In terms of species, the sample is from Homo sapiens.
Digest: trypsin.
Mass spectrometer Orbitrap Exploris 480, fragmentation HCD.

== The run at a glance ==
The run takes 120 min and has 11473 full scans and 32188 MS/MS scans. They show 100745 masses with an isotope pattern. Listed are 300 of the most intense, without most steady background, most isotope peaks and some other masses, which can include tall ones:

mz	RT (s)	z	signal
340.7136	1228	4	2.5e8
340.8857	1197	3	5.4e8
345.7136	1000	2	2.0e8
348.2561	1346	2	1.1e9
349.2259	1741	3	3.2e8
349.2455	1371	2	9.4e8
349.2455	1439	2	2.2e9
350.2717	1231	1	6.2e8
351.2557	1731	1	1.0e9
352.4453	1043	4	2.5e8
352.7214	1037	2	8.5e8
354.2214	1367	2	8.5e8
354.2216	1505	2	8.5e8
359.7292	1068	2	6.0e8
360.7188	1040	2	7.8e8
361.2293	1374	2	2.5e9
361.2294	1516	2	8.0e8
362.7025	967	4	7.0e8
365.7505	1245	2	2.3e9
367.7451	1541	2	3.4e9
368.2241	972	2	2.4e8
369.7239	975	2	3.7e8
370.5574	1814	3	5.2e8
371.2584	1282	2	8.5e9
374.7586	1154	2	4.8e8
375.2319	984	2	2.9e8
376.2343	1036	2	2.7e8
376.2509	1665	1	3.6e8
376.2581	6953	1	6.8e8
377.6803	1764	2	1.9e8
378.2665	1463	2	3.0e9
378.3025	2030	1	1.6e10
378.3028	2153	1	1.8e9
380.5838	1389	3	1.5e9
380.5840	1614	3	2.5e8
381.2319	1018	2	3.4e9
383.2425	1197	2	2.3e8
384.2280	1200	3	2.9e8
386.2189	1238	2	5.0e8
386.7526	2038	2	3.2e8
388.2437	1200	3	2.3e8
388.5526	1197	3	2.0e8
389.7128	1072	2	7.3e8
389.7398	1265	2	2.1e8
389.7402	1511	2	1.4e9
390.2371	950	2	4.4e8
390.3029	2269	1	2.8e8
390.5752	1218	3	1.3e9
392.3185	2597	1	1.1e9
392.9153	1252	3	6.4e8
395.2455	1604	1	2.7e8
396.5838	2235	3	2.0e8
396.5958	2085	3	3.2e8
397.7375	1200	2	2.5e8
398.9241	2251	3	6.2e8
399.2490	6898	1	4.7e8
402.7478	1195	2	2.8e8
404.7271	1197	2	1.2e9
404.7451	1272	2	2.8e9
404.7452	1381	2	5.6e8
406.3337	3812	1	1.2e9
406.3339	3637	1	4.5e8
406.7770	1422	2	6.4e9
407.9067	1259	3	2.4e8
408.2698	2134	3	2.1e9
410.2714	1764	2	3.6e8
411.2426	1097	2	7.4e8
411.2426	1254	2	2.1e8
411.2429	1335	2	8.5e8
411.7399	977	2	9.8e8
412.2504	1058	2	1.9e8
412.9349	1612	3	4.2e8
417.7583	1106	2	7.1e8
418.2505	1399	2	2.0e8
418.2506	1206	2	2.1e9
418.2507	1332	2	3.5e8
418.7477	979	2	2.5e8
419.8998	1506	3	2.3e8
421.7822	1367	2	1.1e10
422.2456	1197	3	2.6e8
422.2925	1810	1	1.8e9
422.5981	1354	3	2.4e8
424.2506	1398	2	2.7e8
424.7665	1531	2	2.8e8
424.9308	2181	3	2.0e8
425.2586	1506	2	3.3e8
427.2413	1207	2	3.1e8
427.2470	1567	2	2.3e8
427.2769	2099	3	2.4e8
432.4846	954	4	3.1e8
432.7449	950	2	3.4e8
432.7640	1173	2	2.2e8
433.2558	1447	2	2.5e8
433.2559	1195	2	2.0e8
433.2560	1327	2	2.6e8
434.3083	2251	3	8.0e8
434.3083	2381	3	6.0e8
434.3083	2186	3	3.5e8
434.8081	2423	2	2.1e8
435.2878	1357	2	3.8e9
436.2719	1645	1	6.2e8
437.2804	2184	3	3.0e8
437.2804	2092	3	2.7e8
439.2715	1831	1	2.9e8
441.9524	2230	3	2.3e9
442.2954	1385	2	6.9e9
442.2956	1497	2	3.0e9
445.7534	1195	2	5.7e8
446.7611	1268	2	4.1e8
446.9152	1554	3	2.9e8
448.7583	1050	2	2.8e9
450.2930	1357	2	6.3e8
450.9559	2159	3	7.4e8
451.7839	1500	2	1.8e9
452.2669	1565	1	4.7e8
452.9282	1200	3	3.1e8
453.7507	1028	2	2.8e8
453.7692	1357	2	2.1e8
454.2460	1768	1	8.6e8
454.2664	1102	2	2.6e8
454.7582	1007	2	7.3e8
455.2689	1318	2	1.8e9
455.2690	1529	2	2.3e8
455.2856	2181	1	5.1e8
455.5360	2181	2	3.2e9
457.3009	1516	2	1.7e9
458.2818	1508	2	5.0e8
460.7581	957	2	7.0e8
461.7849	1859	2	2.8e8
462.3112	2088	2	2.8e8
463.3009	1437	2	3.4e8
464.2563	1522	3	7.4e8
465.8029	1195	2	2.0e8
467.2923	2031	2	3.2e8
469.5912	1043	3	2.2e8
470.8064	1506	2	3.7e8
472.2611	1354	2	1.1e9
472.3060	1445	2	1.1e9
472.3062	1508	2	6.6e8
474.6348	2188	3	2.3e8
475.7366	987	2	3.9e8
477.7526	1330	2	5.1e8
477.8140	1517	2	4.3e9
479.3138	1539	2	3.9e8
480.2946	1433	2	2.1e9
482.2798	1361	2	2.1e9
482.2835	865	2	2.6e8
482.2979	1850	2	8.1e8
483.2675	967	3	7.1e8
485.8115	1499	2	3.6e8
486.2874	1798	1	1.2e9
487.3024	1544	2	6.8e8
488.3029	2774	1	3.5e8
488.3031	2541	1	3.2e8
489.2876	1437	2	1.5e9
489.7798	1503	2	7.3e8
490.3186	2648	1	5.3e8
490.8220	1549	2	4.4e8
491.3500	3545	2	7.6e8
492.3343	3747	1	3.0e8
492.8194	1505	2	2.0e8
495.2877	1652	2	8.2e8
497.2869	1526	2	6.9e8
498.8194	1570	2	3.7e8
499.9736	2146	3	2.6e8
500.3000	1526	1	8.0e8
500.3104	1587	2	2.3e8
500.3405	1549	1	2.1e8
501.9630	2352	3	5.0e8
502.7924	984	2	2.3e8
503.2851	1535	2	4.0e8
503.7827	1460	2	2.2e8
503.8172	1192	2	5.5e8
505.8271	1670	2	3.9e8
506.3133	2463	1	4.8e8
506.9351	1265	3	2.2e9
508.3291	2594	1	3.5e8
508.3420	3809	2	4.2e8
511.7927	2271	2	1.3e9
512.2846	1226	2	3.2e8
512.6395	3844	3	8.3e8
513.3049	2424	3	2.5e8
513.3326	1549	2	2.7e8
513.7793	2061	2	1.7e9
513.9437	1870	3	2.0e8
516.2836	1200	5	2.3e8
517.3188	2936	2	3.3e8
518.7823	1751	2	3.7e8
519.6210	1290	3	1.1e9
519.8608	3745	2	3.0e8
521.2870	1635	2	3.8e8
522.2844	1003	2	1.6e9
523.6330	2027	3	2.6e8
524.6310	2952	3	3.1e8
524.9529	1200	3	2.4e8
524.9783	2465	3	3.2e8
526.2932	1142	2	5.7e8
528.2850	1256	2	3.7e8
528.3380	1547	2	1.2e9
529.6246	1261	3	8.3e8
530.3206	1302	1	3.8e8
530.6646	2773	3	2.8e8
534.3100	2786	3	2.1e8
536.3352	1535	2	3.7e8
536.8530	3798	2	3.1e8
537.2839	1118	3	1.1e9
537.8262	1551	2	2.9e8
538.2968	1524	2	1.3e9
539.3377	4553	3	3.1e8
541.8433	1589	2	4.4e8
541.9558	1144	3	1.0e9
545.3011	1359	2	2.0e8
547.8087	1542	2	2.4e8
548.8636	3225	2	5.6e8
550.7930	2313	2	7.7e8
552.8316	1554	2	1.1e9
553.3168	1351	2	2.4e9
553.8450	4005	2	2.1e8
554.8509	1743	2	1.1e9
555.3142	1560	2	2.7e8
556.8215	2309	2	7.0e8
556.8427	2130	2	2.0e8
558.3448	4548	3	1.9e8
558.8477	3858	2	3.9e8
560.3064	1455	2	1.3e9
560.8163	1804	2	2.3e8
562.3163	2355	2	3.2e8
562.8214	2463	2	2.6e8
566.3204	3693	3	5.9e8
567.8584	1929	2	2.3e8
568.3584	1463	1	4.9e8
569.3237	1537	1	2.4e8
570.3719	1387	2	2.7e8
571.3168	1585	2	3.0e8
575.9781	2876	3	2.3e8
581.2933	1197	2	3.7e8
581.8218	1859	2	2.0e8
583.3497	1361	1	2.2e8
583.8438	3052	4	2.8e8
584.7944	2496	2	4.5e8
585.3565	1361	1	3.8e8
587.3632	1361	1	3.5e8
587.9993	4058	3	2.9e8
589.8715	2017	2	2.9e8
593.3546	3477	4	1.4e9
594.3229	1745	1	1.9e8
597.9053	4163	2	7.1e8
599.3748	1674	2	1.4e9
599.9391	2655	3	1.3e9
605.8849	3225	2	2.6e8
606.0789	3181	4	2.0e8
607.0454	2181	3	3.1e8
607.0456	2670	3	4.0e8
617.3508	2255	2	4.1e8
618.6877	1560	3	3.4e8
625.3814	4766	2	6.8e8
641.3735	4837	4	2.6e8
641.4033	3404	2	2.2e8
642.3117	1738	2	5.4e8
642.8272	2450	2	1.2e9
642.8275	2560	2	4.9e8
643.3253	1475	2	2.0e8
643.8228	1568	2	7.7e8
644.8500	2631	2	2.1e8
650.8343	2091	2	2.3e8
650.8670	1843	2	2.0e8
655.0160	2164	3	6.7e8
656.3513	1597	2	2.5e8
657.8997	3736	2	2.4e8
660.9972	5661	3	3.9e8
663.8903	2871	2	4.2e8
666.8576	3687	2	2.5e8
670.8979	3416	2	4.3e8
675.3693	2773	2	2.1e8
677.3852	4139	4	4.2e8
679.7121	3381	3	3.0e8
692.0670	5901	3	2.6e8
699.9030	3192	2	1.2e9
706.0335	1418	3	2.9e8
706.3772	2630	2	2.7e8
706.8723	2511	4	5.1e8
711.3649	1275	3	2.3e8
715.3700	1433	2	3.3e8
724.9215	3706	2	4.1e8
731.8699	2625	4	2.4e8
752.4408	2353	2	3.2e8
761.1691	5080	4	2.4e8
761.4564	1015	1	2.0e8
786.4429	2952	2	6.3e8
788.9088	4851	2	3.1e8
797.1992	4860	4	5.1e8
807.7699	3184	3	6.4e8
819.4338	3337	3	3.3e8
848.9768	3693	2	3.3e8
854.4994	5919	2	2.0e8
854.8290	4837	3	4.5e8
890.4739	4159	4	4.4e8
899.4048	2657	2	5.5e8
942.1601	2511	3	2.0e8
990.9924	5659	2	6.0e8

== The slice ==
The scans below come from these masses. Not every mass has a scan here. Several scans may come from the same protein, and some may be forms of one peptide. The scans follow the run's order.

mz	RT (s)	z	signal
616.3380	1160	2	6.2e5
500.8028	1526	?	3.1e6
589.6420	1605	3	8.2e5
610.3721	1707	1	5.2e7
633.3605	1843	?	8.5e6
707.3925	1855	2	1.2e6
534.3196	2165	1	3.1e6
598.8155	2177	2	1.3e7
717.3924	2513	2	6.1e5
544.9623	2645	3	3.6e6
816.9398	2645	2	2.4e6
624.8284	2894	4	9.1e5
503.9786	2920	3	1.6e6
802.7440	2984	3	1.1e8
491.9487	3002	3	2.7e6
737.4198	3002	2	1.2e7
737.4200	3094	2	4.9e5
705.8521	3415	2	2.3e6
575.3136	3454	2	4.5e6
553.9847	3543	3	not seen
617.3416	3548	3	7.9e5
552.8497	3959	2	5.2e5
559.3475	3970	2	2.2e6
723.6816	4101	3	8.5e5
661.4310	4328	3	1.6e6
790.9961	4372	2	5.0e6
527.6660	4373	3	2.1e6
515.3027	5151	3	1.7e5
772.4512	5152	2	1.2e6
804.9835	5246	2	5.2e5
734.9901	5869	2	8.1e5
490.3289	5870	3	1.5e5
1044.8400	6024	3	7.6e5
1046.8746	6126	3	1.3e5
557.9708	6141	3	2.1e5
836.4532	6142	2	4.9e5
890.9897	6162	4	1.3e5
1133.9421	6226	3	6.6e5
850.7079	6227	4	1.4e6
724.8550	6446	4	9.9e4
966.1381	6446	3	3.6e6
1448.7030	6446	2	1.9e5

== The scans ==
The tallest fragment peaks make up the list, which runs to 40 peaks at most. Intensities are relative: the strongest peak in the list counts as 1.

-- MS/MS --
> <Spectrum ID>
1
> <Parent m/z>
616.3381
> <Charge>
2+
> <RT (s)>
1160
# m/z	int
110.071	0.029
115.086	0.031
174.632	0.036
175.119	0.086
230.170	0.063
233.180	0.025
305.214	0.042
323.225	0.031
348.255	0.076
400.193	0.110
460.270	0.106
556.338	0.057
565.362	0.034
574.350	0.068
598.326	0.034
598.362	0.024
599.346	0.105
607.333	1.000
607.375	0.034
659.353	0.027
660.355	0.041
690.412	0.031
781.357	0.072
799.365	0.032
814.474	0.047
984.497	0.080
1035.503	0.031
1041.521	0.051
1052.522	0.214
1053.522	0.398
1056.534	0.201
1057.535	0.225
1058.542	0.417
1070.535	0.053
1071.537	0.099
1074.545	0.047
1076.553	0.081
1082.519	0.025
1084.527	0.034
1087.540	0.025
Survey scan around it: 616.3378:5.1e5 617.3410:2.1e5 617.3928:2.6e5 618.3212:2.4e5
Peak identities: none
Potential peptides: no reliable match

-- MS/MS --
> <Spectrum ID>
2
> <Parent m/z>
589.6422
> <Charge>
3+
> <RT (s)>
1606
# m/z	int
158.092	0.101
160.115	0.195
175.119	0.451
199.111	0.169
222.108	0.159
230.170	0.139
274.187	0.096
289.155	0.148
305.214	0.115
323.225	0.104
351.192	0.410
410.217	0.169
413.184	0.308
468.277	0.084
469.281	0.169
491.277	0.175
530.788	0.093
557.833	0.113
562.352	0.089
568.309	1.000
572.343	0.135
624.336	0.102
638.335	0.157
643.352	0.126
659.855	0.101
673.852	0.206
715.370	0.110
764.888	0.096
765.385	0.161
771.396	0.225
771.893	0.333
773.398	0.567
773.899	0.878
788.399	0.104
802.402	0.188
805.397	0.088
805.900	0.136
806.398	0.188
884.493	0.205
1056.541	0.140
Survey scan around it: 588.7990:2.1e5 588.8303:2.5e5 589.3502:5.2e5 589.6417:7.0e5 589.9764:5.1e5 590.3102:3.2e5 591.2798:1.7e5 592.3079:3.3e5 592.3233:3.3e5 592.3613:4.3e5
Peak identities: 175.119 -> y1; 274.187 -> y2; 491.277 -> b2; 410.217 -> b5²⁺; 530.788 -> b7²⁺; 638.335 -> b9²⁺; 673.852 -> b10²⁺; 158.092 -> y1-NH3; 643.352 -> y6-CH4SO; 884.493 -> y8-CH4SO; 1056.541 -> y10-CH4SO; 802.402 -> b5-NH3; 568.309 -> parent-CH4SO³⁺; 305.214 -> whole tag
Potential peptides: {"[TMTpro]-GERGDLQSQAM[Oxidation]VR": "99%"}

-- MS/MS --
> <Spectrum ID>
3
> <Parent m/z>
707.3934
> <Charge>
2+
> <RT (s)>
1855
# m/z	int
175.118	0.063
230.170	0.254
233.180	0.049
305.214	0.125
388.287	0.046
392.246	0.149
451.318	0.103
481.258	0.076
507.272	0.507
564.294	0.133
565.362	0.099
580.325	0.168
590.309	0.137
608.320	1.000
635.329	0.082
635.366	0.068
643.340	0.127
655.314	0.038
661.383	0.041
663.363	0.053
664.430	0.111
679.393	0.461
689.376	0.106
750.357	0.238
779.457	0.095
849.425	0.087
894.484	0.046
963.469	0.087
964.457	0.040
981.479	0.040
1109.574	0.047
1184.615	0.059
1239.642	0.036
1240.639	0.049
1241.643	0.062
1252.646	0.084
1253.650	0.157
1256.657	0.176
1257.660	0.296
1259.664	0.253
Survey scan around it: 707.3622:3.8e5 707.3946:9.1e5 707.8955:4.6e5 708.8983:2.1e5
Peak identities: 451.318 -> y1; 565.362 -> y2; 664.430 -> y3; 779.457 -> y4; 894.484 -> y5; 392.246 -> b1; 635.329 -> b3; 750.357 -> b4; 849.425 -> b5; 963.469 -> b6; 305.214 -> whole tag
Potential peptides: {"[TMTpro]-SQDDVNK[TMTpro]": "99%"}

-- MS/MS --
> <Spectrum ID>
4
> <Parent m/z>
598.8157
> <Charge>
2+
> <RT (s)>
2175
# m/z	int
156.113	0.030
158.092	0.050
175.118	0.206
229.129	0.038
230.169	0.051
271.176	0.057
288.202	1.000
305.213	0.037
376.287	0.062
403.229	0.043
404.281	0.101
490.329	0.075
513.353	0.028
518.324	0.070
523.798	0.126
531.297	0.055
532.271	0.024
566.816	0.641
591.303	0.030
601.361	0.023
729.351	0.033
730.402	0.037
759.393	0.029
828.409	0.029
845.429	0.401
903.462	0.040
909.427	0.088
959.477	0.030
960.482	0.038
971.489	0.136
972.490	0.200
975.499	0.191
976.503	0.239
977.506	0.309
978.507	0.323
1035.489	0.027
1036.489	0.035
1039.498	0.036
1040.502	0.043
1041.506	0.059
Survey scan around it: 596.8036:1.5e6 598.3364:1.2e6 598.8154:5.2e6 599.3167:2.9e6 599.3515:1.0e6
Peak identities: 175.118 -> y1; 288.202 -> y2; 403.229 -> y3; 532.271 -> y4; 404.281 -> b1; 518.324 -> b2; 909.427 -> b5; 158.092 -> y1-NH3; 271.176 -> y2-NH3; 729.351 -> y6-CH4SO; 601.361 -> b3-CH4SO; 730.402 -> b4-CH4SO; 845.429 -> b5-CH4SO; 376.287 -> a1; 490.329 -> a2; 566.816 -> parent-CH4SO²⁺; 305.213 -> whole tag
Potential peptides: {"[TMTpro]-VNM[Oxidation]EDLR": "99%"}

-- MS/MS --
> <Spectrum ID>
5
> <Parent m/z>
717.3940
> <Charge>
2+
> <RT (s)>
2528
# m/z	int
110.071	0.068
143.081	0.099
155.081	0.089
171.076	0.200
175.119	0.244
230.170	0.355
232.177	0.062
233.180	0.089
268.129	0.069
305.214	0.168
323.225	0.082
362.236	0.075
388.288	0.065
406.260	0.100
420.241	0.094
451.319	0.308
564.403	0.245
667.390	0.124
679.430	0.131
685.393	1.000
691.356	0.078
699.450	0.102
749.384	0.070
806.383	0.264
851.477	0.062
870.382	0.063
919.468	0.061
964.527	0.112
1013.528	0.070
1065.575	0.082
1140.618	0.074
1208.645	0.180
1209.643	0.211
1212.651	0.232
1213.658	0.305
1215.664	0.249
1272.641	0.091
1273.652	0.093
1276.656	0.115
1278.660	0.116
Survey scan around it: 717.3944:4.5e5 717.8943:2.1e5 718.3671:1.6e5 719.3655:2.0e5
Peak identities: 451.319 -> y1; 564.403 -> y2; 679.430 -> y3; 406.260 -> b1; 870.382 -> b5; 964.527 -> y6-CH4SO; 691.356 -> b4-CH4SO; 806.383 -> b5-CH4SO; 919.468 -> b6-CH4SO; 685.393 -> parent-CH4SO²⁺; 305.214 -> whole tag
Potential peptides: {"[TMTpro]-TSM[Oxidation]DDLK[TMTpro]": "90%"}

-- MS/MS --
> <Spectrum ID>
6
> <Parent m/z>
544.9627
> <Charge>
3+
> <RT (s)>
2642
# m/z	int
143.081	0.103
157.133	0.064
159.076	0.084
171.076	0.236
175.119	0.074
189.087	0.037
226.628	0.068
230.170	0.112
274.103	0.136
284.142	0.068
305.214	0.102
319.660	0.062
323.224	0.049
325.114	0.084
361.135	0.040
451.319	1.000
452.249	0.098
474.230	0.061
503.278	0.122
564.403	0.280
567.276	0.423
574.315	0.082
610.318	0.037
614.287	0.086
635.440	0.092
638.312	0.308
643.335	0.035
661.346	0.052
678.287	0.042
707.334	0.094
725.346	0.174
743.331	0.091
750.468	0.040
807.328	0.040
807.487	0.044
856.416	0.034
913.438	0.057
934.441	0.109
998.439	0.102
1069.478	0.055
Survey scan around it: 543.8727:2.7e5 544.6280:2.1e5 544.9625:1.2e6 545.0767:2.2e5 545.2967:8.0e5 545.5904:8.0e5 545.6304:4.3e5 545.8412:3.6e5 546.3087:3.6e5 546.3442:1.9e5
Peak identities: 451.319 -> y1; 564.403 -> y2; 635.440 -> y3; 750.468 -> y4; 807.487 -> y5; 452.249 -> b1; 567.276 -> b2; 638.312 -> b3; 725.346 -> b4; 998.439 -> b7; 1069.478 -> b8; 503.278 -> b2-CH4SO; 574.315 -> b3-CH4SO; 661.346 -> b4-CH4SO; 707.334 -> b4-H2O; 934.441 -> b7-CH4SO; 610.318 -> a3; 159.076 -> int AS; 171.076 -> int ST-H2O; 189.087 -> int ST; 274.103 -> int DAS; 361.135 -> int STGD; 305.214 -> whole tag
Potential peptides: {"[TMTpro]-M[Oxidation]DASTGDAIK[TMTpro]": "99%"}

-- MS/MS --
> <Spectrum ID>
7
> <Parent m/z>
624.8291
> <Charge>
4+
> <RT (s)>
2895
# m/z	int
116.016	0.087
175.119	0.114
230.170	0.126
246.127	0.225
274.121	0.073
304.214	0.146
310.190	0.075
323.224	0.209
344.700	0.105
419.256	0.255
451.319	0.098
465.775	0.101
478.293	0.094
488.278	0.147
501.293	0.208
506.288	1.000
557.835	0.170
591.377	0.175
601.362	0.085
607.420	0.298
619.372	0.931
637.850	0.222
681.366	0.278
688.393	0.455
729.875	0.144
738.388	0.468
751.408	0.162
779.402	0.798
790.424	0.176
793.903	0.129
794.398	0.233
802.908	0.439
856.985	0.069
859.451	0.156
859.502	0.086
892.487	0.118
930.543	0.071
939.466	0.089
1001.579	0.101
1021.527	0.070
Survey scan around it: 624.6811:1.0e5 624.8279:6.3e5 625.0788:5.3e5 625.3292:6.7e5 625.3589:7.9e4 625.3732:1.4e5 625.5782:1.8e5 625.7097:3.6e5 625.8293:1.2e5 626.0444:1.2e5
Peak identities: 175.119 -> y1; 607.420 -> y2; 304.214 -> y2²⁺; 859.502 -> y4; 930.543 -> y5; 465.775 -> y5²⁺; 1001.579 -> y6; 501.293 -> y6²⁺; 557.835 -> y7²⁺; 637.850 -> y8²⁺; 681.366 -> y9²⁺; 738.388 -> y10²⁺; 802.908 -> y11²⁺; 859.451 -> y12²⁺; 939.466 -> y13²⁺; 419.256 -> b1; 506.288 -> b2; 619.372 -> b3; 779.402 -> b4; 892.487 -> b5; 1021.527 -> b6; 729.875 -> y10-NH3²⁺; 793.903 -> y11-H2O²⁺; 794.398 -> y11-NH3²⁺; 488.278 -> b2-H2O; 601.362 -> b3-H2O; 478.293 -> a2; 591.377 -> a3; 751.408 -> a4; 246.127 -> int LC[Carbamidomethyl]-CO; 274.121 -> int LC[Carbamidomethyl]
Potential peptides: {"[TMTpro]-NSLC[Carbamidomethyl]IENSC[Carbamidomethyl]IAAHDK[TMTpro]R": "99%"}

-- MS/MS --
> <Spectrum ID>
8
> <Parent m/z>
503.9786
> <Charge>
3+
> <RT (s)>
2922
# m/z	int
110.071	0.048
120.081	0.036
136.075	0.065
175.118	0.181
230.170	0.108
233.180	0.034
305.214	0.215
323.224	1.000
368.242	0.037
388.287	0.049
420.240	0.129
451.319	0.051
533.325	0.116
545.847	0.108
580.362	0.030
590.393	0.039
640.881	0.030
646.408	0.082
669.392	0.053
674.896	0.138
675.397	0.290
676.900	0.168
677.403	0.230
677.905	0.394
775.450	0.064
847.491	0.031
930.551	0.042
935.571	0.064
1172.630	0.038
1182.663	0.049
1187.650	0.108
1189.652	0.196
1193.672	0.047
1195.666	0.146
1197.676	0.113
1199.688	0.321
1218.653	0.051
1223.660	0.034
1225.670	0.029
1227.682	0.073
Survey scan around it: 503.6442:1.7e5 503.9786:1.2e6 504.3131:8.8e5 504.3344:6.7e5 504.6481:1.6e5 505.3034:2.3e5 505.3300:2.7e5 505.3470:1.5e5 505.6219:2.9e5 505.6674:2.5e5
Peak identities: 175.118 -> y1; 368.242 -> y3²⁺; 545.847 -> y6²⁺; 420.240 -> b1; 533.325 -> b2; 646.408 -> b3; 775.450 -> b4; 590.393 -> y2-NH3; 847.491 -> y4-NH3; 305.214 -> whole tag
Potential peptides: {"[TMTpro]-DLLEQK[TMTpro]R": "98%"}

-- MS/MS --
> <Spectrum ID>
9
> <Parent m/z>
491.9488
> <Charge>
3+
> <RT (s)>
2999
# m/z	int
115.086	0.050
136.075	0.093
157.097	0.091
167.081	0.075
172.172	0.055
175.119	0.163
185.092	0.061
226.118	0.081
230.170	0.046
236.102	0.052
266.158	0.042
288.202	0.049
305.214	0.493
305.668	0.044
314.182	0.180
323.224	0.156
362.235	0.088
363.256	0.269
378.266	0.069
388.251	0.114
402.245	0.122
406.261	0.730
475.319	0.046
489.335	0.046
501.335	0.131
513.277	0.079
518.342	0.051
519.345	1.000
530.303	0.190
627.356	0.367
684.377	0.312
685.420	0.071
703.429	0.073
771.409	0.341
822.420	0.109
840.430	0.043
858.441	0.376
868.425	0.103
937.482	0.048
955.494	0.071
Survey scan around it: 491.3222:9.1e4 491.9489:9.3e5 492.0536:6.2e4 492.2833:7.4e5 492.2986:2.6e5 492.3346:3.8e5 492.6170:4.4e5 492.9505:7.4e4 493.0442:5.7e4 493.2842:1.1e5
Peak identities: 175.119 -> y1; 288.202 -> y2; 402.245 -> y3; 530.303 -> y4; 627.356 -> y5; 314.182 -> y5²⁺; 684.377 -> y6; 771.409 -> y7; 858.441 -> y8; 955.494 -> y9; 406.261 -> b1; 519.345 -> b2; 703.429 -> b4; 513.277 -> y4-NH3; 305.668 -> y5-NH3²⁺; 840.430 -> y8-H2O; 937.482 -> y9-H2O; 501.335 -> b2-H2O; 685.420 -> b4-H2O; 378.266 -> a1; 157.097 -> int PS-CO; 167.081 -> int PS-H2O; 185.092 -> int PS; 226.118 -> int PQ; 305.214 -> whole tag
Potential peptides: {"[TMTpro]-TLPSSGPQNLR": "99%"}

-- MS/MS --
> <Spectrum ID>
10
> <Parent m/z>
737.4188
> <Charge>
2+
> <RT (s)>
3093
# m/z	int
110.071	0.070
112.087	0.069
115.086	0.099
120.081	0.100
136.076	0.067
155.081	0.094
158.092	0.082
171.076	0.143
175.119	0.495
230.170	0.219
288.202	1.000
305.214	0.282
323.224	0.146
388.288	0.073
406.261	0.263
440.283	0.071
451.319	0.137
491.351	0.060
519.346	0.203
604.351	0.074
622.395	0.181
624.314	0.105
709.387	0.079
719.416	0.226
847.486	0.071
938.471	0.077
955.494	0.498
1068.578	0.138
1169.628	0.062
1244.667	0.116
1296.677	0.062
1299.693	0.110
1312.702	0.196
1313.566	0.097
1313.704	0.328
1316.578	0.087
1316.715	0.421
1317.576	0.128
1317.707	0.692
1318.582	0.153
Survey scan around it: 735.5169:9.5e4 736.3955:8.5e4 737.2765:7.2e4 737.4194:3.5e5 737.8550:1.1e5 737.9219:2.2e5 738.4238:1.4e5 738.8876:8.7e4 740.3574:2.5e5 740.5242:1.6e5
The same neutral mass as scan 9, at another charge, but 2 min later. Recurring here: that scan's b1, b2, y1, y2 and y9.
Peak identities: 175.119 -> y1; 288.202 -> y2; 955.494 -> y9; 1068.578 -> y10; 406.261 -> b1; 519.346 -> b2; 847.486 -> b6; 158.092 -> y1-NH3; 938.471 -> y9-NH3; 491.351 -> a2; 112.087 -> immonium R-NH3; 305.214 -> whole tag
Potential peptides: {"[TMTpro]-TLPSSGPQNLR": "99%"}

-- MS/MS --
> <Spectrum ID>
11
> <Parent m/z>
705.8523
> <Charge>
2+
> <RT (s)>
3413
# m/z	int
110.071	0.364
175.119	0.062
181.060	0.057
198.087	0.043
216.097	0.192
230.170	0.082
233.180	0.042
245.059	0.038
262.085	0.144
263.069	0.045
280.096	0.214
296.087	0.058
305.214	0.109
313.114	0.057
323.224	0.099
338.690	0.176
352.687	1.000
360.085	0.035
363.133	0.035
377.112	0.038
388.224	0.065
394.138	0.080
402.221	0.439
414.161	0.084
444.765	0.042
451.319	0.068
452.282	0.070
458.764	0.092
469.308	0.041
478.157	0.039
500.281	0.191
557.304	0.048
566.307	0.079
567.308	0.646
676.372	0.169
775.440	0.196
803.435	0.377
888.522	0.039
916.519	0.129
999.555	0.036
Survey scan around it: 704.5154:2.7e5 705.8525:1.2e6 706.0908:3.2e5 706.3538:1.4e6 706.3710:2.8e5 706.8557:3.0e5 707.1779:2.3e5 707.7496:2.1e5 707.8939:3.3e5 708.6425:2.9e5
Peak identities: 280.096 -> y2; 394.138 -> y3; 452.282 -> b1; 567.308 -> b2; 803.435 -> b4; 402.221 -> b4²⁺; 916.519 -> b5; 458.764 -> b5²⁺; 566.307 -> b7²⁺; 216.097 -> y2-CH4SO; 262.085 -> y2-H2O; 263.069 -> y2-NH3; 377.112 -> y3-NH3; 478.157 -> y4-NH3; 999.555 -> b6-H2O; 500.281 -> b6-H2O²⁺; 557.304 -> b7-H2O²⁺; 676.372 -> a3; 775.440 -> a4; 888.522 -> a5; 363.133 -> int TNM[Oxidation]; 110.071 -> immonium H; 305.214 -> whole tag
Potential peptides: {"[TMTpro]-FDHVITNM[Oxidation]N": "99%"}

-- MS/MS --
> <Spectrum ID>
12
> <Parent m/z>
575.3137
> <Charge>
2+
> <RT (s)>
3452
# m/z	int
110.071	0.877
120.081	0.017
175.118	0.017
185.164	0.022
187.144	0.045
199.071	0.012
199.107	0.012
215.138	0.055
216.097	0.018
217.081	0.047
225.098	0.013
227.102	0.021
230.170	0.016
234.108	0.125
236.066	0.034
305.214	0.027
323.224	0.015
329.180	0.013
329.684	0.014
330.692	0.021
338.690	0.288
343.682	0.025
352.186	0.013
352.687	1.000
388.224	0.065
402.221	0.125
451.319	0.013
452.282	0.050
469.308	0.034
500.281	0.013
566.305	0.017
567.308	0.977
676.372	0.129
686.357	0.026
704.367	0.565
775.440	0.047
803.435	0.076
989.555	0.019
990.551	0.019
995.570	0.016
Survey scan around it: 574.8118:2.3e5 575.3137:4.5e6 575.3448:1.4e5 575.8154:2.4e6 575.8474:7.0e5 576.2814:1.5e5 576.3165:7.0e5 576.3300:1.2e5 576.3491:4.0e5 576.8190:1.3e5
Relative to scan 11, this peptide measures about 261.08 Da lighter. Shared peaks include scan 11's b1, b2, b4 and b4²⁺.
Peak identities: 234.108 -> y2; 452.282 -> b1; 567.308 -> b2; 704.367 -> b3; 803.435 -> b4; 402.221 -> b4²⁺; 216.097 -> y2-H2O; 217.081 -> y2-NH3; 329.180 -> y3-H2O; 686.357 -> b3-H2O; 500.281 -> b6-H2O²⁺; 676.372 -> a3; 775.440 -> a4; 566.305 -> parent-H2O²⁺; 187.144 -> int IT-CO; 215.138 -> int IT; 110.071 -> immonium H; 120.081 -> immonium F; 305.214 -> whole tag
Potential peptides: {"[TMTpro]-FDHVITN": "95%"}

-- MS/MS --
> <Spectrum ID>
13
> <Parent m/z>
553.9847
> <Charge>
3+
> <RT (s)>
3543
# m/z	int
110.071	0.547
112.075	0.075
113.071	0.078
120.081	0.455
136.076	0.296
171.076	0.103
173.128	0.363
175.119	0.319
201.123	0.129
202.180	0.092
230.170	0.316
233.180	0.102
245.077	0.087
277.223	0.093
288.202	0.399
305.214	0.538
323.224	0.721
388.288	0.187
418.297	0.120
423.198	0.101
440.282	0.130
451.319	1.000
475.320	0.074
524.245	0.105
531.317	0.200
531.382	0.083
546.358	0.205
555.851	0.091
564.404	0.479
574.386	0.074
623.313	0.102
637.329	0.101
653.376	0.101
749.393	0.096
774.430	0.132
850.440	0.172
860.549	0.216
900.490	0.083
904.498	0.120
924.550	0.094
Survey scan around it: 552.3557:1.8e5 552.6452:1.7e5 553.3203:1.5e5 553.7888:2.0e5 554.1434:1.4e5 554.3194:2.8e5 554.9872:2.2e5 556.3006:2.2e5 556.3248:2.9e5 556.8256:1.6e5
Peak identities: 451.319 -> y1; 564.404 -> y2; 924.550 -> y6; 201.123 -> b2; 623.313 -> b6; 850.440 -> b9; 860.549 -> y6-CH4SO; 173.128 -> a2; 423.198 -> int GEVH; 110.071 -> immonium H; 305.214 -> whole tag
Potential peptides: {"VTGEVHIGGVM[Oxidation]LK[TMTpro]": "99%"}

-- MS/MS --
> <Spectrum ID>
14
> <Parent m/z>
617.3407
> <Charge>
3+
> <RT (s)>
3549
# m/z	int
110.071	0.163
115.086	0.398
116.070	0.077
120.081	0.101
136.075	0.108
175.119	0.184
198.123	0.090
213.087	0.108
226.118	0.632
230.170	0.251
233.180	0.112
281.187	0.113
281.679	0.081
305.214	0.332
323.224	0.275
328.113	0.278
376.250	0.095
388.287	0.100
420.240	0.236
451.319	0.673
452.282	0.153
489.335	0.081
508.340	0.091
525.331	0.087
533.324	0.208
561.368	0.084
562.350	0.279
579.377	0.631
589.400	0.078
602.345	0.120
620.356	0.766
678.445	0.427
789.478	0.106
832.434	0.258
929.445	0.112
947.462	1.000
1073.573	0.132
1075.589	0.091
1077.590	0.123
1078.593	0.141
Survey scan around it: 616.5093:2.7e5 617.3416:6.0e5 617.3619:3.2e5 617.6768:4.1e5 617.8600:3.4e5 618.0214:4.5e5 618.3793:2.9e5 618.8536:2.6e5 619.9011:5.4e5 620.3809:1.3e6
Peak identities: 451.319 -> y1; 579.377 -> y2; 678.445 -> y3; 452.282 -> y5²⁺; 420.240 -> b1; 533.324 -> b2; 620.356 -> b3; 832.434 -> b5; 947.462 -> b6; 561.368 -> y2-H2O; 562.350 -> y2-NH3; 281.679 -> y2-NH3²⁺; 789.478 -> y4-NH3; 602.345 -> b3-H2O; 929.445 -> b6-H2O; 198.123 -> int PQ-CO; 213.087 -> int PD; 226.118 -> int PQ; 328.113 -> int PDD; 305.214 -> whole tag
Potential peptides: {"[TMTpro]-DLSPDDPQVQK[TMTpro]": "99%"}

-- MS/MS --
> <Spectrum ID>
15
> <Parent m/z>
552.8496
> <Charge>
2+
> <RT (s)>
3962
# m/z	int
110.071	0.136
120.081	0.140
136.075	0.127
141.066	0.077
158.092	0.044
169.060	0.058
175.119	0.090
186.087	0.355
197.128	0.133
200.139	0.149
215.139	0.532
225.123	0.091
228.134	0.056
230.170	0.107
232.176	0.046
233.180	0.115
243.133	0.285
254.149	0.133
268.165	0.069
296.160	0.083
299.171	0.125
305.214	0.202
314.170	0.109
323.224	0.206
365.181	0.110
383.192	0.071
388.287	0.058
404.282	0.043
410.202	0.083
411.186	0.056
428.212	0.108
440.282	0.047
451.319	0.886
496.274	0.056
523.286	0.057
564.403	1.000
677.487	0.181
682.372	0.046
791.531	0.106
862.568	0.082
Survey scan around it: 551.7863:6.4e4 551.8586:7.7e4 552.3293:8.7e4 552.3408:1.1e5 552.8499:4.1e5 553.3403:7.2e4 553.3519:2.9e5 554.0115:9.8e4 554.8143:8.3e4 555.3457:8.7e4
Peak identities: 451.319 -> y1; 564.403 -> y2; 677.487 -> y3; 791.531 -> y4; 862.568 -> y5; 243.133 -> b2; 314.170 -> b3; 428.212 -> b4; 225.123 -> b2-H2O; 296.160 -> b3-H2O; 410.202 -> b4-H2O; 411.186 -> b4-NH3; 523.286 -> b5-H2O; 215.139 -> a2; 158.092 -> int AN-CO; 186.087 -> int AN; 200.139 -> int NI-CO; 228.134 -> int NI; 299.171 -> int LAN; 305.214 -> whole tag
Potential peptides: {"ELANILK[TMTpro]": "98%"}

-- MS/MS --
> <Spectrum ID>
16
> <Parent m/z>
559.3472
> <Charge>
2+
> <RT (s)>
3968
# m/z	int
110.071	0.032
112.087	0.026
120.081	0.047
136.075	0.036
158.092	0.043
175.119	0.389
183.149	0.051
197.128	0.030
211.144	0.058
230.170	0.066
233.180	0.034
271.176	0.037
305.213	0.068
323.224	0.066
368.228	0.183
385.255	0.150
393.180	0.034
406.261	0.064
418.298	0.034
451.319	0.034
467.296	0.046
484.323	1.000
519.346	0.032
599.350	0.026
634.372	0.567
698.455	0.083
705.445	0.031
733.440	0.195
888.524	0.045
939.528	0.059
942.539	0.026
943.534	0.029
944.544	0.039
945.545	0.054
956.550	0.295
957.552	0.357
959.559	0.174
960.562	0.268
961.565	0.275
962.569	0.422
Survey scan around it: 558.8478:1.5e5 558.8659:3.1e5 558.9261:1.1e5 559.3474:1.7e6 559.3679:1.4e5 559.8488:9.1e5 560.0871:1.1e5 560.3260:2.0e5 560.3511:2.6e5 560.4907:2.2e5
Peak identities: 175.119 -> y1; 385.255 -> y3; 484.323 -> y4; 599.350 -> y5; 406.261 -> b1; 519.346 -> b2; 634.372 -> b3; 733.440 -> b4; 158.092 -> y1-NH3; 271.176 -> y2-NH3; 368.228 -> y3-NH3; 467.296 -> y4-NH3; 705.445 -> a4; 183.149 -> int PL-CO; 197.128 -> int VP; 211.144 -> int PL; 112.087 -> immonium R-NH3; 305.213 -> whole tag
Potential peptides: {"[TMTpro]-TIN[Deamidated]VPLR": "99%"}

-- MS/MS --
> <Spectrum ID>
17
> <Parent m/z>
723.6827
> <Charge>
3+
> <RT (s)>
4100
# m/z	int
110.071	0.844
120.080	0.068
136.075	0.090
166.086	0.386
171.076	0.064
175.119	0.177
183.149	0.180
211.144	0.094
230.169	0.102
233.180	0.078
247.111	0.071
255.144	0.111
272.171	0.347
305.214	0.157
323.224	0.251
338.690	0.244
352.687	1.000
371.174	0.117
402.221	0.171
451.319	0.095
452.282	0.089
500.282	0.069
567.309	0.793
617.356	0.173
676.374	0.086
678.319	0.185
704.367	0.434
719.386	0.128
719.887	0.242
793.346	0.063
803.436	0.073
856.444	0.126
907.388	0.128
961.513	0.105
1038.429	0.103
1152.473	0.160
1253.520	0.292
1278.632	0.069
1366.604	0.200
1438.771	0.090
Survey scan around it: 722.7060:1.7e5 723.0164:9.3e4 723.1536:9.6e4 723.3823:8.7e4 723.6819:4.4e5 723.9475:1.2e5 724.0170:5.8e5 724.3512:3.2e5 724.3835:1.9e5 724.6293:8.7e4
Compared with scan 12, the neutral mass is about 1019.41 Da heavier. Recurring here: that scan's b1, b2, b3, b4 and b4²⁺. Moved by the same mass: scan 12's y2 to 1253.520 (y10 here).
Peak identities: 175.119 -> y1; 272.171 -> y2; 678.319 -> y5; 793.346 -> y6; 907.388 -> y7; 1038.429 -> y8; 1152.473 -> y9; 1253.520 -> y10; 1366.604 -> y11; 452.282 -> b1; 567.309 -> b2; 704.367 -> b3; 352.687 -> b3²⁺; 803.436 -> b4; 402.221 -> b4²⁺; 255.144 -> y2-NH3; 500.282 -> b6-H2O²⁺; 676.374 -> a3; 110.071 -> immonium H; 120.080 -> immonium F; 136.075 -> immonium Y; 305.214 -> whole tag
Potential peptides: {"[TMTpro]-FDHVITNMNN[Deamidated]NYEPR": "98%"}

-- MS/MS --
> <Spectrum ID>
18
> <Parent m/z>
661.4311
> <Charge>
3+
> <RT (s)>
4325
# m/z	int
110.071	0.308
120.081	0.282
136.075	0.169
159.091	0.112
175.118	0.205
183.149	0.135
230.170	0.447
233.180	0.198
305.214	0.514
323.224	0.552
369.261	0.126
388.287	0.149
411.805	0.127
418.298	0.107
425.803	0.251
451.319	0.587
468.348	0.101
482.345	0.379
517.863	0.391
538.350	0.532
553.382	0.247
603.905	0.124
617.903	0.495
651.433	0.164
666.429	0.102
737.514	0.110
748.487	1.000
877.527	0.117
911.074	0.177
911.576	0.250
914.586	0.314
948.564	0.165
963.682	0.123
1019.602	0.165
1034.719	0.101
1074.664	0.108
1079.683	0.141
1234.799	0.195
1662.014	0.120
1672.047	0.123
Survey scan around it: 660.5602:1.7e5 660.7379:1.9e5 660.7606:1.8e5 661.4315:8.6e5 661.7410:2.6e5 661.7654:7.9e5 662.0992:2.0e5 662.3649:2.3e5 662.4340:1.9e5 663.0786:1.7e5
Peak identities: 451.319 -> y1; 538.350 -> y2; 651.433 -> y3; 748.487 -> y4; 877.527 -> y5; 948.564 -> y6; 1019.602 -> y7; 737.514 -> b1; 369.261 -> b1²⁺; 425.803 -> b2²⁺; 963.682 -> b3; 482.345 -> b3²⁺; 1034.719 -> b4; 517.863 -> b4²⁺; 553.382 -> b5²⁺; 1234.799 -> b6; 617.903 -> b6²⁺; 666.429 -> b7²⁺; 305.214 -> whole tag
Potential peptides: {"[TMTpro]-K[TMTpro]LLAAEPLSK[TMTpro]": "99%"}

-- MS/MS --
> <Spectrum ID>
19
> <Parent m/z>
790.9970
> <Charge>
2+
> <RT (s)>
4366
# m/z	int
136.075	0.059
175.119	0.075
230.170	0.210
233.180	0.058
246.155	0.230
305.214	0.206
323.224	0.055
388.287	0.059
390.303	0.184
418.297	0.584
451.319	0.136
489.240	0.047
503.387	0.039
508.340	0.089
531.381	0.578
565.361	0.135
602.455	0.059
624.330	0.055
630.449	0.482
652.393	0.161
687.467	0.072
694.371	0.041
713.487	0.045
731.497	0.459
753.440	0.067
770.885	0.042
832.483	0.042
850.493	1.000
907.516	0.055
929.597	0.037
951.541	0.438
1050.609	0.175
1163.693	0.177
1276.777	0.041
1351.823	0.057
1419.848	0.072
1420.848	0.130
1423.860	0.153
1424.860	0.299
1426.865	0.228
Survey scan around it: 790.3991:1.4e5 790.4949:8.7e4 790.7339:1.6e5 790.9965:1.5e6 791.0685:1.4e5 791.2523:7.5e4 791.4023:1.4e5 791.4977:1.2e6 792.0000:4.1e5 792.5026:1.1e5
Peak identities: 451.319 -> y1; 508.340 -> y2; 565.361 -> y3; 652.393 -> y4; 753.440 -> y5; 850.493 -> y6; 951.541 -> y7; 1050.609 -> y8; 1163.693 -> y9; 418.297 -> b1; 531.381 -> b2; 630.449 -> b3; 731.497 -> b4; 929.597 -> b6; 832.483 -> y6-H2O; 713.487 -> b4-H2O; 390.303 -> a1; 503.387 -> a2; 602.455 -> a3; 305.214 -> whole tag
Potential peptides: {"[TMTpro]-LLVTPTSGGK[TMTpro]": "99%"}

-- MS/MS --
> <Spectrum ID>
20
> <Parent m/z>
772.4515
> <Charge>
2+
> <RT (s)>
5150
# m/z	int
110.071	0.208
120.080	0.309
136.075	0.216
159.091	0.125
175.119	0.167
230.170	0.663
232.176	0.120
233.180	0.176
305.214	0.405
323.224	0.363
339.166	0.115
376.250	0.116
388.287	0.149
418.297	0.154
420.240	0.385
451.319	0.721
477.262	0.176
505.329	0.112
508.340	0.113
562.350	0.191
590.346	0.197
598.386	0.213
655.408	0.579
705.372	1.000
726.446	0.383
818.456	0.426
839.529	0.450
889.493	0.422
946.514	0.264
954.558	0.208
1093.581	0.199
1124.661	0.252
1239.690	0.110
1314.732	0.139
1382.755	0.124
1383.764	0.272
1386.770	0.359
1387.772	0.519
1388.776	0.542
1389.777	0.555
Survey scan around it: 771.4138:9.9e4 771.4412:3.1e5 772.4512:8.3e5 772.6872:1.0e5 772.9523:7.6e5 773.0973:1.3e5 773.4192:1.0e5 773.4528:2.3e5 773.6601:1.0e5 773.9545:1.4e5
Peak identities: 451.319 -> y1; 598.386 -> y2; 655.408 -> y3; 726.446 -> y4; 839.529 -> y5; 954.558 -> y6; 1124.661 -> y8; 420.240 -> b1; 477.262 -> b2; 590.346 -> b3; 705.372 -> b4; 818.456 -> b5; 889.493 -> b6; 946.514 -> b7; 1093.581 -> b8; 562.350 -> a3; 120.080 -> immonium F; 305.214 -> whole tag
Potential peptides: {"[TMTpro]-DGIDLAGFK[TMTpro]": "99%"}

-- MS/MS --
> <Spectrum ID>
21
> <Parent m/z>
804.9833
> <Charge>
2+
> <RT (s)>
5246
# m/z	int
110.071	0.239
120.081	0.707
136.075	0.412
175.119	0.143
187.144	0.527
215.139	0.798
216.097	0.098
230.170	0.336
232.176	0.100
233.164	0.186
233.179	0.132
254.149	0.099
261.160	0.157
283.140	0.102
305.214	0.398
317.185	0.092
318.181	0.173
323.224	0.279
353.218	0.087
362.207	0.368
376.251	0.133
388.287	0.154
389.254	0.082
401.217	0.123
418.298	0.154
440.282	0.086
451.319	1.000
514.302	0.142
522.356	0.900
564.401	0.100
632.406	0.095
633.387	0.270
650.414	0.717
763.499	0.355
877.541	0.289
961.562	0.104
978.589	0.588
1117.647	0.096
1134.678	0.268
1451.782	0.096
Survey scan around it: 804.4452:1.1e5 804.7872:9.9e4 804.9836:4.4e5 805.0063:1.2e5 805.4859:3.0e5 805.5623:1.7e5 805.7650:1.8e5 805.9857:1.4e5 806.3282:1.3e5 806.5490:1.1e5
Peak identities: 451.319 -> y1; 522.356 -> y2; 650.414 -> y3; 763.499 -> y4; 877.541 -> y5; 978.589 -> y6; 1134.678 -> y8; 215.139 -> b2; 362.207 -> b3; 632.406 -> y3-H2O; 633.387 -> y3-NH3; 961.562 -> y6-NH3; 1117.647 -> y8-NH3; 514.302 -> b5-H2O; 187.144 -> a2; 216.097 -> int TN; 233.164 -> int LF-CO; 261.160 -> int LF; 318.181 -> int FLG; 120.081 -> immonium F; 305.214 -> whole tag
Potential peptides: {"TLFLGVTNLQAK[TMTpro]": "99%"}

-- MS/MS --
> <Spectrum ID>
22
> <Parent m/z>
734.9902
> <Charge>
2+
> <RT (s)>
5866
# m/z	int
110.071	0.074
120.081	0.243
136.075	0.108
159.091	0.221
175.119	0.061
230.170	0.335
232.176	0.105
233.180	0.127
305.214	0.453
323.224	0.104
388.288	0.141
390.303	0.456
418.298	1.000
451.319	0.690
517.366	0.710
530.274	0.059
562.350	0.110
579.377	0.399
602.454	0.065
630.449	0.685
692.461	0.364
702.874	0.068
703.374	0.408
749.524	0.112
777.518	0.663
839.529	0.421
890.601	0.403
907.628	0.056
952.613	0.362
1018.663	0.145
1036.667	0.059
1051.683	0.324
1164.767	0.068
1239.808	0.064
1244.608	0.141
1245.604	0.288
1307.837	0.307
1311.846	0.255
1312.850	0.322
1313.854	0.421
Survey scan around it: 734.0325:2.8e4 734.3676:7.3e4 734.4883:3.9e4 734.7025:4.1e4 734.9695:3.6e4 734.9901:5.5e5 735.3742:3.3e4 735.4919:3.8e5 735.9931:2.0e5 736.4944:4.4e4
Peak identities: 451.319 -> y1; 579.377 -> y2; 692.461 -> y3; 839.529 -> y4; 952.613 -> y5; 1051.683 -> y6; 418.298 -> b1; 517.366 -> b2; 630.449 -> b3; 777.518 -> b4; 890.601 -> b5; 1018.663 -> b6; 562.350 -> y2-NH3; 390.303 -> a1; 602.454 -> a3; 749.524 -> a4; 120.081 -> immonium F; 305.214 -> whole tag
Potential peptides: {"[TMTpro]-IVLFLQK[TMTpro]": "99%"}

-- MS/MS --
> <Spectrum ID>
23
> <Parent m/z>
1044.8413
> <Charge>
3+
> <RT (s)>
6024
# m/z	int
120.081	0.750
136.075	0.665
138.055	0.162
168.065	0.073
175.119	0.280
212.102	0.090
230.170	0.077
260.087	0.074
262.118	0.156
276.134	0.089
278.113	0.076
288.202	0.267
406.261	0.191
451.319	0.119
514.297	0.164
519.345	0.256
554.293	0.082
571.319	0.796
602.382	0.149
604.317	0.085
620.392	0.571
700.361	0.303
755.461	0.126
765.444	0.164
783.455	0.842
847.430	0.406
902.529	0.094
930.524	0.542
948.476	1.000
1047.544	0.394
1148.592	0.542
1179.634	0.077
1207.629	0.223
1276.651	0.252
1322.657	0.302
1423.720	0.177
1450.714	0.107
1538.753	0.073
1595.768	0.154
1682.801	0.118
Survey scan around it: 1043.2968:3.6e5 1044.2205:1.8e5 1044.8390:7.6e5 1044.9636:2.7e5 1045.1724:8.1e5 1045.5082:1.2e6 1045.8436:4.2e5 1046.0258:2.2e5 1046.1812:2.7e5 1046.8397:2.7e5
Peak identities: 175.119 -> y1; 288.202 -> y2; 514.297 -> y4; 571.319 -> y5; 700.361 -> y6; 847.430 -> y7; 948.476 -> y8; 1047.544 -> y9; 1148.592 -> y10; 1276.651 -> y11; 1423.720 -> y12; 1538.753 -> y13; 1595.768 -> y14; 1682.801 -> y15; 406.261 -> b1; 519.345 -> b2; 620.392 -> b3; 783.455 -> b4; 930.524 -> b5; 1207.629 -> b7; 1322.657 -> b8; 1450.714 -> b9; 554.293 -> y5-NH3; 602.382 -> b3-H2O; 765.444 -> b4-H2O; 755.461 -> a4; 902.529 -> a5; 1179.634 -> a7; 260.087 -> int SGD; 262.118 -> int FN; 276.134 -> int FQ; 278.113 -> int NY; 120.081 -> immonium F; 136.075 -> immonium Y
Potential peptides: {"[TMTpro]-TLTYFNYDQSGDFQTVTFEGPEIR": "99%"}

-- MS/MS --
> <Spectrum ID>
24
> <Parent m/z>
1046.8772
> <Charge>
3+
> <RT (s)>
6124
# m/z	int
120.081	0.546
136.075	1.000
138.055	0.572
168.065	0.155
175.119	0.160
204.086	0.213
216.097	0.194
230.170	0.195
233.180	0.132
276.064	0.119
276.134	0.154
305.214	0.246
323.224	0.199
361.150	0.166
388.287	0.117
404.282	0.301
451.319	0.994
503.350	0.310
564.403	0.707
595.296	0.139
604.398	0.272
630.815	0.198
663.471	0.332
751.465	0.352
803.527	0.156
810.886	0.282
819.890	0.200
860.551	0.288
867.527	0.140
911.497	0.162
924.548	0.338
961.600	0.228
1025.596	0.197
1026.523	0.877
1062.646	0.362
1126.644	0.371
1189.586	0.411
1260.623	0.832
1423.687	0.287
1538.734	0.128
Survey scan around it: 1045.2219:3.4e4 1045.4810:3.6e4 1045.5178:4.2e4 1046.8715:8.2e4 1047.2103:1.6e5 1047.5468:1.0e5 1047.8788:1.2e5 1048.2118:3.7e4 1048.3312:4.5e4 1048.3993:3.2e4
Peak identities: 451.319 -> y1; 564.403 -> y2; 663.471 -> y3; 867.527 -> y5; 924.548 -> y6; 1025.596 -> y7; 1126.644 -> y8; 404.282 -> b1; 503.350 -> b2; 604.398 -> b3; 751.465 -> b4; 911.497 -> b5; 1026.523 -> b6; 1189.586 -> b7; 1260.623 -> b8; 1423.687 -> b9; 803.527 -> y5-CH4SO; 860.551 -> y6-CH4SO; 961.600 -> y7-CH4SO; 1062.646 -> y8-CH4SO; 216.097 -> int NT; 276.064 -> int C[Carbamidomethyl]D; 276.134 -> int FQ; 361.150 -> int GGM[Oxidation]V; 120.081 -> immonium F; 136.075 -> immonium Y; 305.214 -> whole tag
Potential peptides: {"[TMTpro]-VVTFC[Carbamidomethyl]DYAYNTFQVTTGGM[Oxidation]VLK[TMTpro]": "99%"}

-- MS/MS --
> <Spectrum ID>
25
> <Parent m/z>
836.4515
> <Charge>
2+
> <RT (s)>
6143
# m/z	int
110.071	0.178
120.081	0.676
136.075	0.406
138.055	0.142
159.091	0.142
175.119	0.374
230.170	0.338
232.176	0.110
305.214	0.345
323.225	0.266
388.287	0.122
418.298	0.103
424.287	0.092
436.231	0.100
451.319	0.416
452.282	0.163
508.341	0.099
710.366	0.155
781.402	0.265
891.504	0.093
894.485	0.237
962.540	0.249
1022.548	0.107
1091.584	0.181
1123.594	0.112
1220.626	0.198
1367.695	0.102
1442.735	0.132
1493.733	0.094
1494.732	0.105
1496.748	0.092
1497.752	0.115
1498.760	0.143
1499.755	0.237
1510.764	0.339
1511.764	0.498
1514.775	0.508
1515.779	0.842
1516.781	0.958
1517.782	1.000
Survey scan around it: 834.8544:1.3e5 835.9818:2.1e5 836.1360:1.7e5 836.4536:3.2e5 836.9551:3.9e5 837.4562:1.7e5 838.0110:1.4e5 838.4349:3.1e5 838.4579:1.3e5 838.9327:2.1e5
Peak identities: 175.119 -> y1; 436.231 -> y3; 891.504 -> y7; 962.540 -> y8; 1091.584 -> y9; 1220.626 -> y10; 452.282 -> b1; 710.366 -> b3; 781.402 -> b4; 894.485 -> b5; 1022.548 -> b6; 1123.594 -> b7; 424.287 -> a1; 120.081 -> immonium F; 305.214 -> whole tag
Potential peptides: {"[TMTpro]-FEEALQTIFNR": "99%"}

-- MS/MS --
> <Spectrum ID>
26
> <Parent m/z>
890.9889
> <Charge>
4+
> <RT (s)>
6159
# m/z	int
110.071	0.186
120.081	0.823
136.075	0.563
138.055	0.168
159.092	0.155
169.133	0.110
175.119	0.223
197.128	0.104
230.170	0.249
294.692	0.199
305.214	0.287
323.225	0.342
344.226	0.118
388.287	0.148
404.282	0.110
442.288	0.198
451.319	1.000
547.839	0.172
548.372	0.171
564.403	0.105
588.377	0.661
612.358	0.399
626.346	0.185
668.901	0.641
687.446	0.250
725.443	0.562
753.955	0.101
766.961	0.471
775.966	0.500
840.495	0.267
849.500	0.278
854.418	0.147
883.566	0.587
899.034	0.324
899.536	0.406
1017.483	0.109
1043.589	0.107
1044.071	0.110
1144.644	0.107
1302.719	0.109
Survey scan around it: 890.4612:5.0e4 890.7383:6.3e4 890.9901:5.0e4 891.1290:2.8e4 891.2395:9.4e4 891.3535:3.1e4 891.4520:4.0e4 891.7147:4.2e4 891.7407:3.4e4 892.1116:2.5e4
Peak identities: 451.319 -> y1; 588.377 -> y2; 294.692 -> y2²⁺; 687.446 -> y3; 344.226 -> y3²⁺; 883.566 -> y5; 442.288 -> y5²⁺; 1043.589 -> y6; 1144.644 -> y7; 1302.719 -> y9; 547.839 -> b4²⁺; 612.358 -> b5²⁺; 668.901 -> b6²⁺; 725.443 -> b7²⁺; 775.966 -> b8²⁺; 849.500 -> b9²⁺; 899.034 -> b10²⁺; 766.961 -> b8-H2O²⁺; 840.495 -> b9-H2O²⁺; 169.133 -> int PV-CO; 197.128 -> int PV; 110.071 -> immonium H; 120.081 -> immonium F; 305.214 -> whole tag; 899.536 -> b10²⁺ 13C
Potential peptides: {"[TMTpro]-K[TMTpro]IEDELITFVC[Carbamidomethyl]ETASATC[Carbamidomethyl]PVVHK[TMTpro] isolated at M+1": "99%"}

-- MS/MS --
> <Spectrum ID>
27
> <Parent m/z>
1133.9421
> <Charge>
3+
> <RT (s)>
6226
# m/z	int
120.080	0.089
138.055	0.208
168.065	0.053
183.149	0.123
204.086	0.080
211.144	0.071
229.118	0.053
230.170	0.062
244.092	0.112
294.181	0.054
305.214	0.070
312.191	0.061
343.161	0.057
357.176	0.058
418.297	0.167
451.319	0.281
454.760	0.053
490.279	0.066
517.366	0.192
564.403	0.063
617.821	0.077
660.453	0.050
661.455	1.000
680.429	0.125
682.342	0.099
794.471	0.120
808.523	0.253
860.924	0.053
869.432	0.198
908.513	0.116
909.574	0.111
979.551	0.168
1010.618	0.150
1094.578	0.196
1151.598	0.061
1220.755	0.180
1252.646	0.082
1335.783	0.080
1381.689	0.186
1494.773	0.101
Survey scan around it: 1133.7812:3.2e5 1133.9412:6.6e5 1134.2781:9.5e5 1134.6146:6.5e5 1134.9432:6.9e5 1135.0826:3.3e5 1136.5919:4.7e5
Peak identities: 451.319 -> y1; 564.403 -> y2; 661.455 -> y3; 808.523 -> y4; 909.574 -> y5; 1010.618 -> y6; 1220.755 -> y8; 1335.783 -> y9; 418.297 -> b1; 517.366 -> b2; 680.429 -> b3; 794.471 -> b4; 908.513 -> b5; 979.551 -> b6; 1094.578 -> b7; 1151.598 -> b8; 1252.646 -> b9; 1381.689 -> b10; 1494.773 -> b11; 183.149 -> int PI-CO; 211.144 -> int PI; 229.118 -> int EV; 244.092 -> int NE; 294.181 -> int PIT-H2O; 312.191 -> int PIT; 343.161 -> int NEV; 357.176 -> int EIN; 120.080 -> immonium F; 305.214 -> whole tag
Potential peptides: {"[TMTpro]-IVYNNADGTEINEVEVDPITTFPLK[TMTpro]": "99%"}

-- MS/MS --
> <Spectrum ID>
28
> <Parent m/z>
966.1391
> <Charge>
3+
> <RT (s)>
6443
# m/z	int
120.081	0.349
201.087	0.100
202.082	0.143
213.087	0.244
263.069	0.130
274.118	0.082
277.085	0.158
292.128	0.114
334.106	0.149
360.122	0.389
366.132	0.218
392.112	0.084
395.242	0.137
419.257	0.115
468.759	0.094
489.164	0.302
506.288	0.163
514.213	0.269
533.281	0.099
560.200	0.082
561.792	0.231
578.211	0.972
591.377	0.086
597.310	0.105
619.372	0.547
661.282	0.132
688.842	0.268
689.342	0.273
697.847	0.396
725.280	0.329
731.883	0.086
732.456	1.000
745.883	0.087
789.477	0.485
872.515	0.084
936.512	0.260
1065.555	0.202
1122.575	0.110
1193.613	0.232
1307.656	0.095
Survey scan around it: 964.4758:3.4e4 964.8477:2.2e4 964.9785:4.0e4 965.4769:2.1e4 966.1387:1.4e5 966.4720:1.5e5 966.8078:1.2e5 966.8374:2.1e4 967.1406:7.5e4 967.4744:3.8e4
Peak identities: 366.132 -> y3; 578.211 -> y5; 725.280 -> y6; 419.257 -> b1; 506.288 -> b2; 619.372 -> b3; 732.456 -> b4; 789.477 -> b5; 936.512 -> b6; 1065.555 -> b7; 1122.575 -> b8; 1193.613 -> b9; 1307.656 -> b10; 201.087 -> y2-H2O; 514.213 -> y5-CH4SO; 560.200 -> y5-H2O; 661.282 -> y6-CH4SO; 872.515 -> b6-CH4SO; 591.377 -> a3; 202.082 -> int NS; 213.087 -> int PD; 263.069 -> int DM[Oxidation]; 274.118 -> int FSG-H2O; 277.085 -> int M[Oxidation]E; 292.128 -> int FSG; 334.106 -> int GM[Oxidation]E; 360.122 -> int PDM[Oxidation]; 392.112 -> int DM[Oxidation]E; 489.164 -> int PDM[Oxidation]E; 120.081 -> immonium F
Potential peptides: {"[TMTpro]-NSLLGM[Oxidation]EGANSIFSGFLLFPDM[Oxidation]EA": "99%"}

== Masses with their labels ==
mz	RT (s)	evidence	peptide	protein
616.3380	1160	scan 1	not assigned	-
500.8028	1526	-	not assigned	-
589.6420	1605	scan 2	[TMTpro]-GERGDLQSQAM[Oxidation]VR	COL14A1
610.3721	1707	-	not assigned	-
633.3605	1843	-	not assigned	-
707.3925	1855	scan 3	[TMTpro]-SQDDVNK[TMTpro]	COL14A1
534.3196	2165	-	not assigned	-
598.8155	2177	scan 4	[TMTpro]-VNM[Oxidation]EDLR	SEPTIN8 (or a close relative)
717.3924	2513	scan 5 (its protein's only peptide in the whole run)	[TMTpro]-TSM[Oxidation]DDLK[TMTpro]	LAMA4 (rests on one peptide)
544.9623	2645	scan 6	[TMTpro]-M[Oxidation]DASTGDAIK[TMTpro]	FERMT2
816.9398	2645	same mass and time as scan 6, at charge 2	[TMTpro]-M[Oxidation]DASTGDAIK[TMTpro]	FERMT2
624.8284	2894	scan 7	[TMTpro]-NSLC[Carbamidomethyl]IENSC[Carbamidomethyl]IAAHDK[TMTpro]R	TGFBI
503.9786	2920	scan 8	[TMTpro]-DLLEQK[TMTpro]R	HLA-DRB3
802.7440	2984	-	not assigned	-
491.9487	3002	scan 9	[TMTpro]-TLPSSGPQNLR	COL14A1
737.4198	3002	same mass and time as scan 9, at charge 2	[TMTpro]-TLPSSGPQNLR	COL14A1
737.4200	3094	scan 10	[TMTpro]-TLPSSGPQNLR	COL14A1
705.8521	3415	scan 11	[TMTpro]-FDHVITNM[Oxidation]N	C1QB
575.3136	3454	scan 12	[TMTpro]-FDHVITN	C1QB
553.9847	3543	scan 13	VTGEVHIGGVM[Oxidation]LK[TMTpro]	FERMT2
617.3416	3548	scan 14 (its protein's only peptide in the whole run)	[TMTpro]-DLSPDDPQVQK[TMTpro]	CST6 (rests on one peptide)
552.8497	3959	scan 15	ELANILK[TMTpro]	TGFBI (or a close relative)
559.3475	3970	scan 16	[TMTpro]-TIN[Deamidated]VPLR	C1QB
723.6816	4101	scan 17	[TMTpro]-FDHVITNMNN[Deamidated]NYEPR	C1QB
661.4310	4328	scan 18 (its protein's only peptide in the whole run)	[TMTpro]-K[TMTpro]LLAAEPLSK[TMTpro]	COLGALT1 (rests on one peptide)
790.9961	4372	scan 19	[TMTpro]-LLVTPTSGGK[TMTpro]	COL14A1
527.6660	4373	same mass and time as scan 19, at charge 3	[TMTpro]-LLVTPTSGGK[TMTpro]	COL14A1
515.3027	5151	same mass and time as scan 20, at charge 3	[TMTpro]-DGIDLAGFK[TMTpro]	COL14A1
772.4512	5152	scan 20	[TMTpro]-DGIDLAGFK[TMTpro]	COL14A1
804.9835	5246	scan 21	TLFLGVTNLQAK[TMTpro]	COL14A1
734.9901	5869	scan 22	[TMTpro]-IVLFLQK[TMTpro]	MYO1D
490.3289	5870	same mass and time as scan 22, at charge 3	[TMTpro]-IVLFLQK[TMTpro]	MYO1D
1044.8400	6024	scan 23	[TMTpro]-TLTYFNYDQSGDFQTVTFEGPEIR	COL14A1
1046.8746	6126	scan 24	[TMTpro]-VVTFC[Carbamidomethyl]DYAYNTFQVTTGGM[Oxidation]VLK[TMTpro]	C1QB
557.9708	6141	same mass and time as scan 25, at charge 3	[TMTpro]-FEEALQTIFNR	MYO1D
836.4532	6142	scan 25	[TMTpro]-FEEALQTIFNR	MYO1D
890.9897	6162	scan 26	[TMTpro]-K[TMTpro]IEDELITFVC[Carbamidomethyl]ETASATC[Carbamidomethyl]PVVHK[TMTpro] isolated at M+1	COL14A1
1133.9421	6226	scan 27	[TMTpro]-IVYNNADGTEINEVEVDPITTFPLK[TMTpro]	COL14A1
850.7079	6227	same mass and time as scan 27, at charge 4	[TMTpro]-IVYNNADGTEINEVEVDPITTFPLK[TMTpro]	COL14A1
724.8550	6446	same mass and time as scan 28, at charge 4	[TMTpro]-NSLLGM[Oxidation]EGANSIFSGFLLFPDM[Oxidation]EA	C1QB
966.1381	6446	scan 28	[TMTpro]-NSLLGM[Oxidation]EGANSIFSGFLLFPDM[Oxidation]EA	C1QB
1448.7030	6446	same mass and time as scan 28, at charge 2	[TMTpro]-NSLLGM[Oxidation]EGANSIFSGFLLFPDM[Oxidation]EA	C1QB

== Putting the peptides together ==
- Scans 2, 3, 9, 10, 19, 20, 21, 23, 26 and 27: 9 peptides of Collagen alpha-1(XIV) chain (COL14A1, Q05707). These scans cover residues 62-71, 567-591, 826-836, 917-928, 1146-1152, 1200-1231, 1327-1350 and 1605-1617 of its 1796 residues.
- Scans 6 and 13: 2 peptides of Fermitin family homolog 2 (FERMT2, Q96AC1). These scans cover residues 35-47 and 596-605 of its 680 residues.
- Scans 7 and 15: 2 peptides of Transforming growth factor-beta-induced protein ig-h3 (TGFBI, Q15582). These scans cover residues 470-485 and 564-570 of its 683 residues. 1 of the peptides could also come from a close relative.
- Scans 11, 12, 16, 17, 24 and 28: 6 peptides of Complement C1q subcomponent subunit B (C1QB, P02746). These scans cover residues 129-135, 142-156, 194-215 and 230-253 of its 253 residues.
- Scans 22 and 25: 2 peptides of Unconventional myosin-Id (MYO1D, O94832). These scans cover residues 701-707 and 772-782 of its 1006 residues.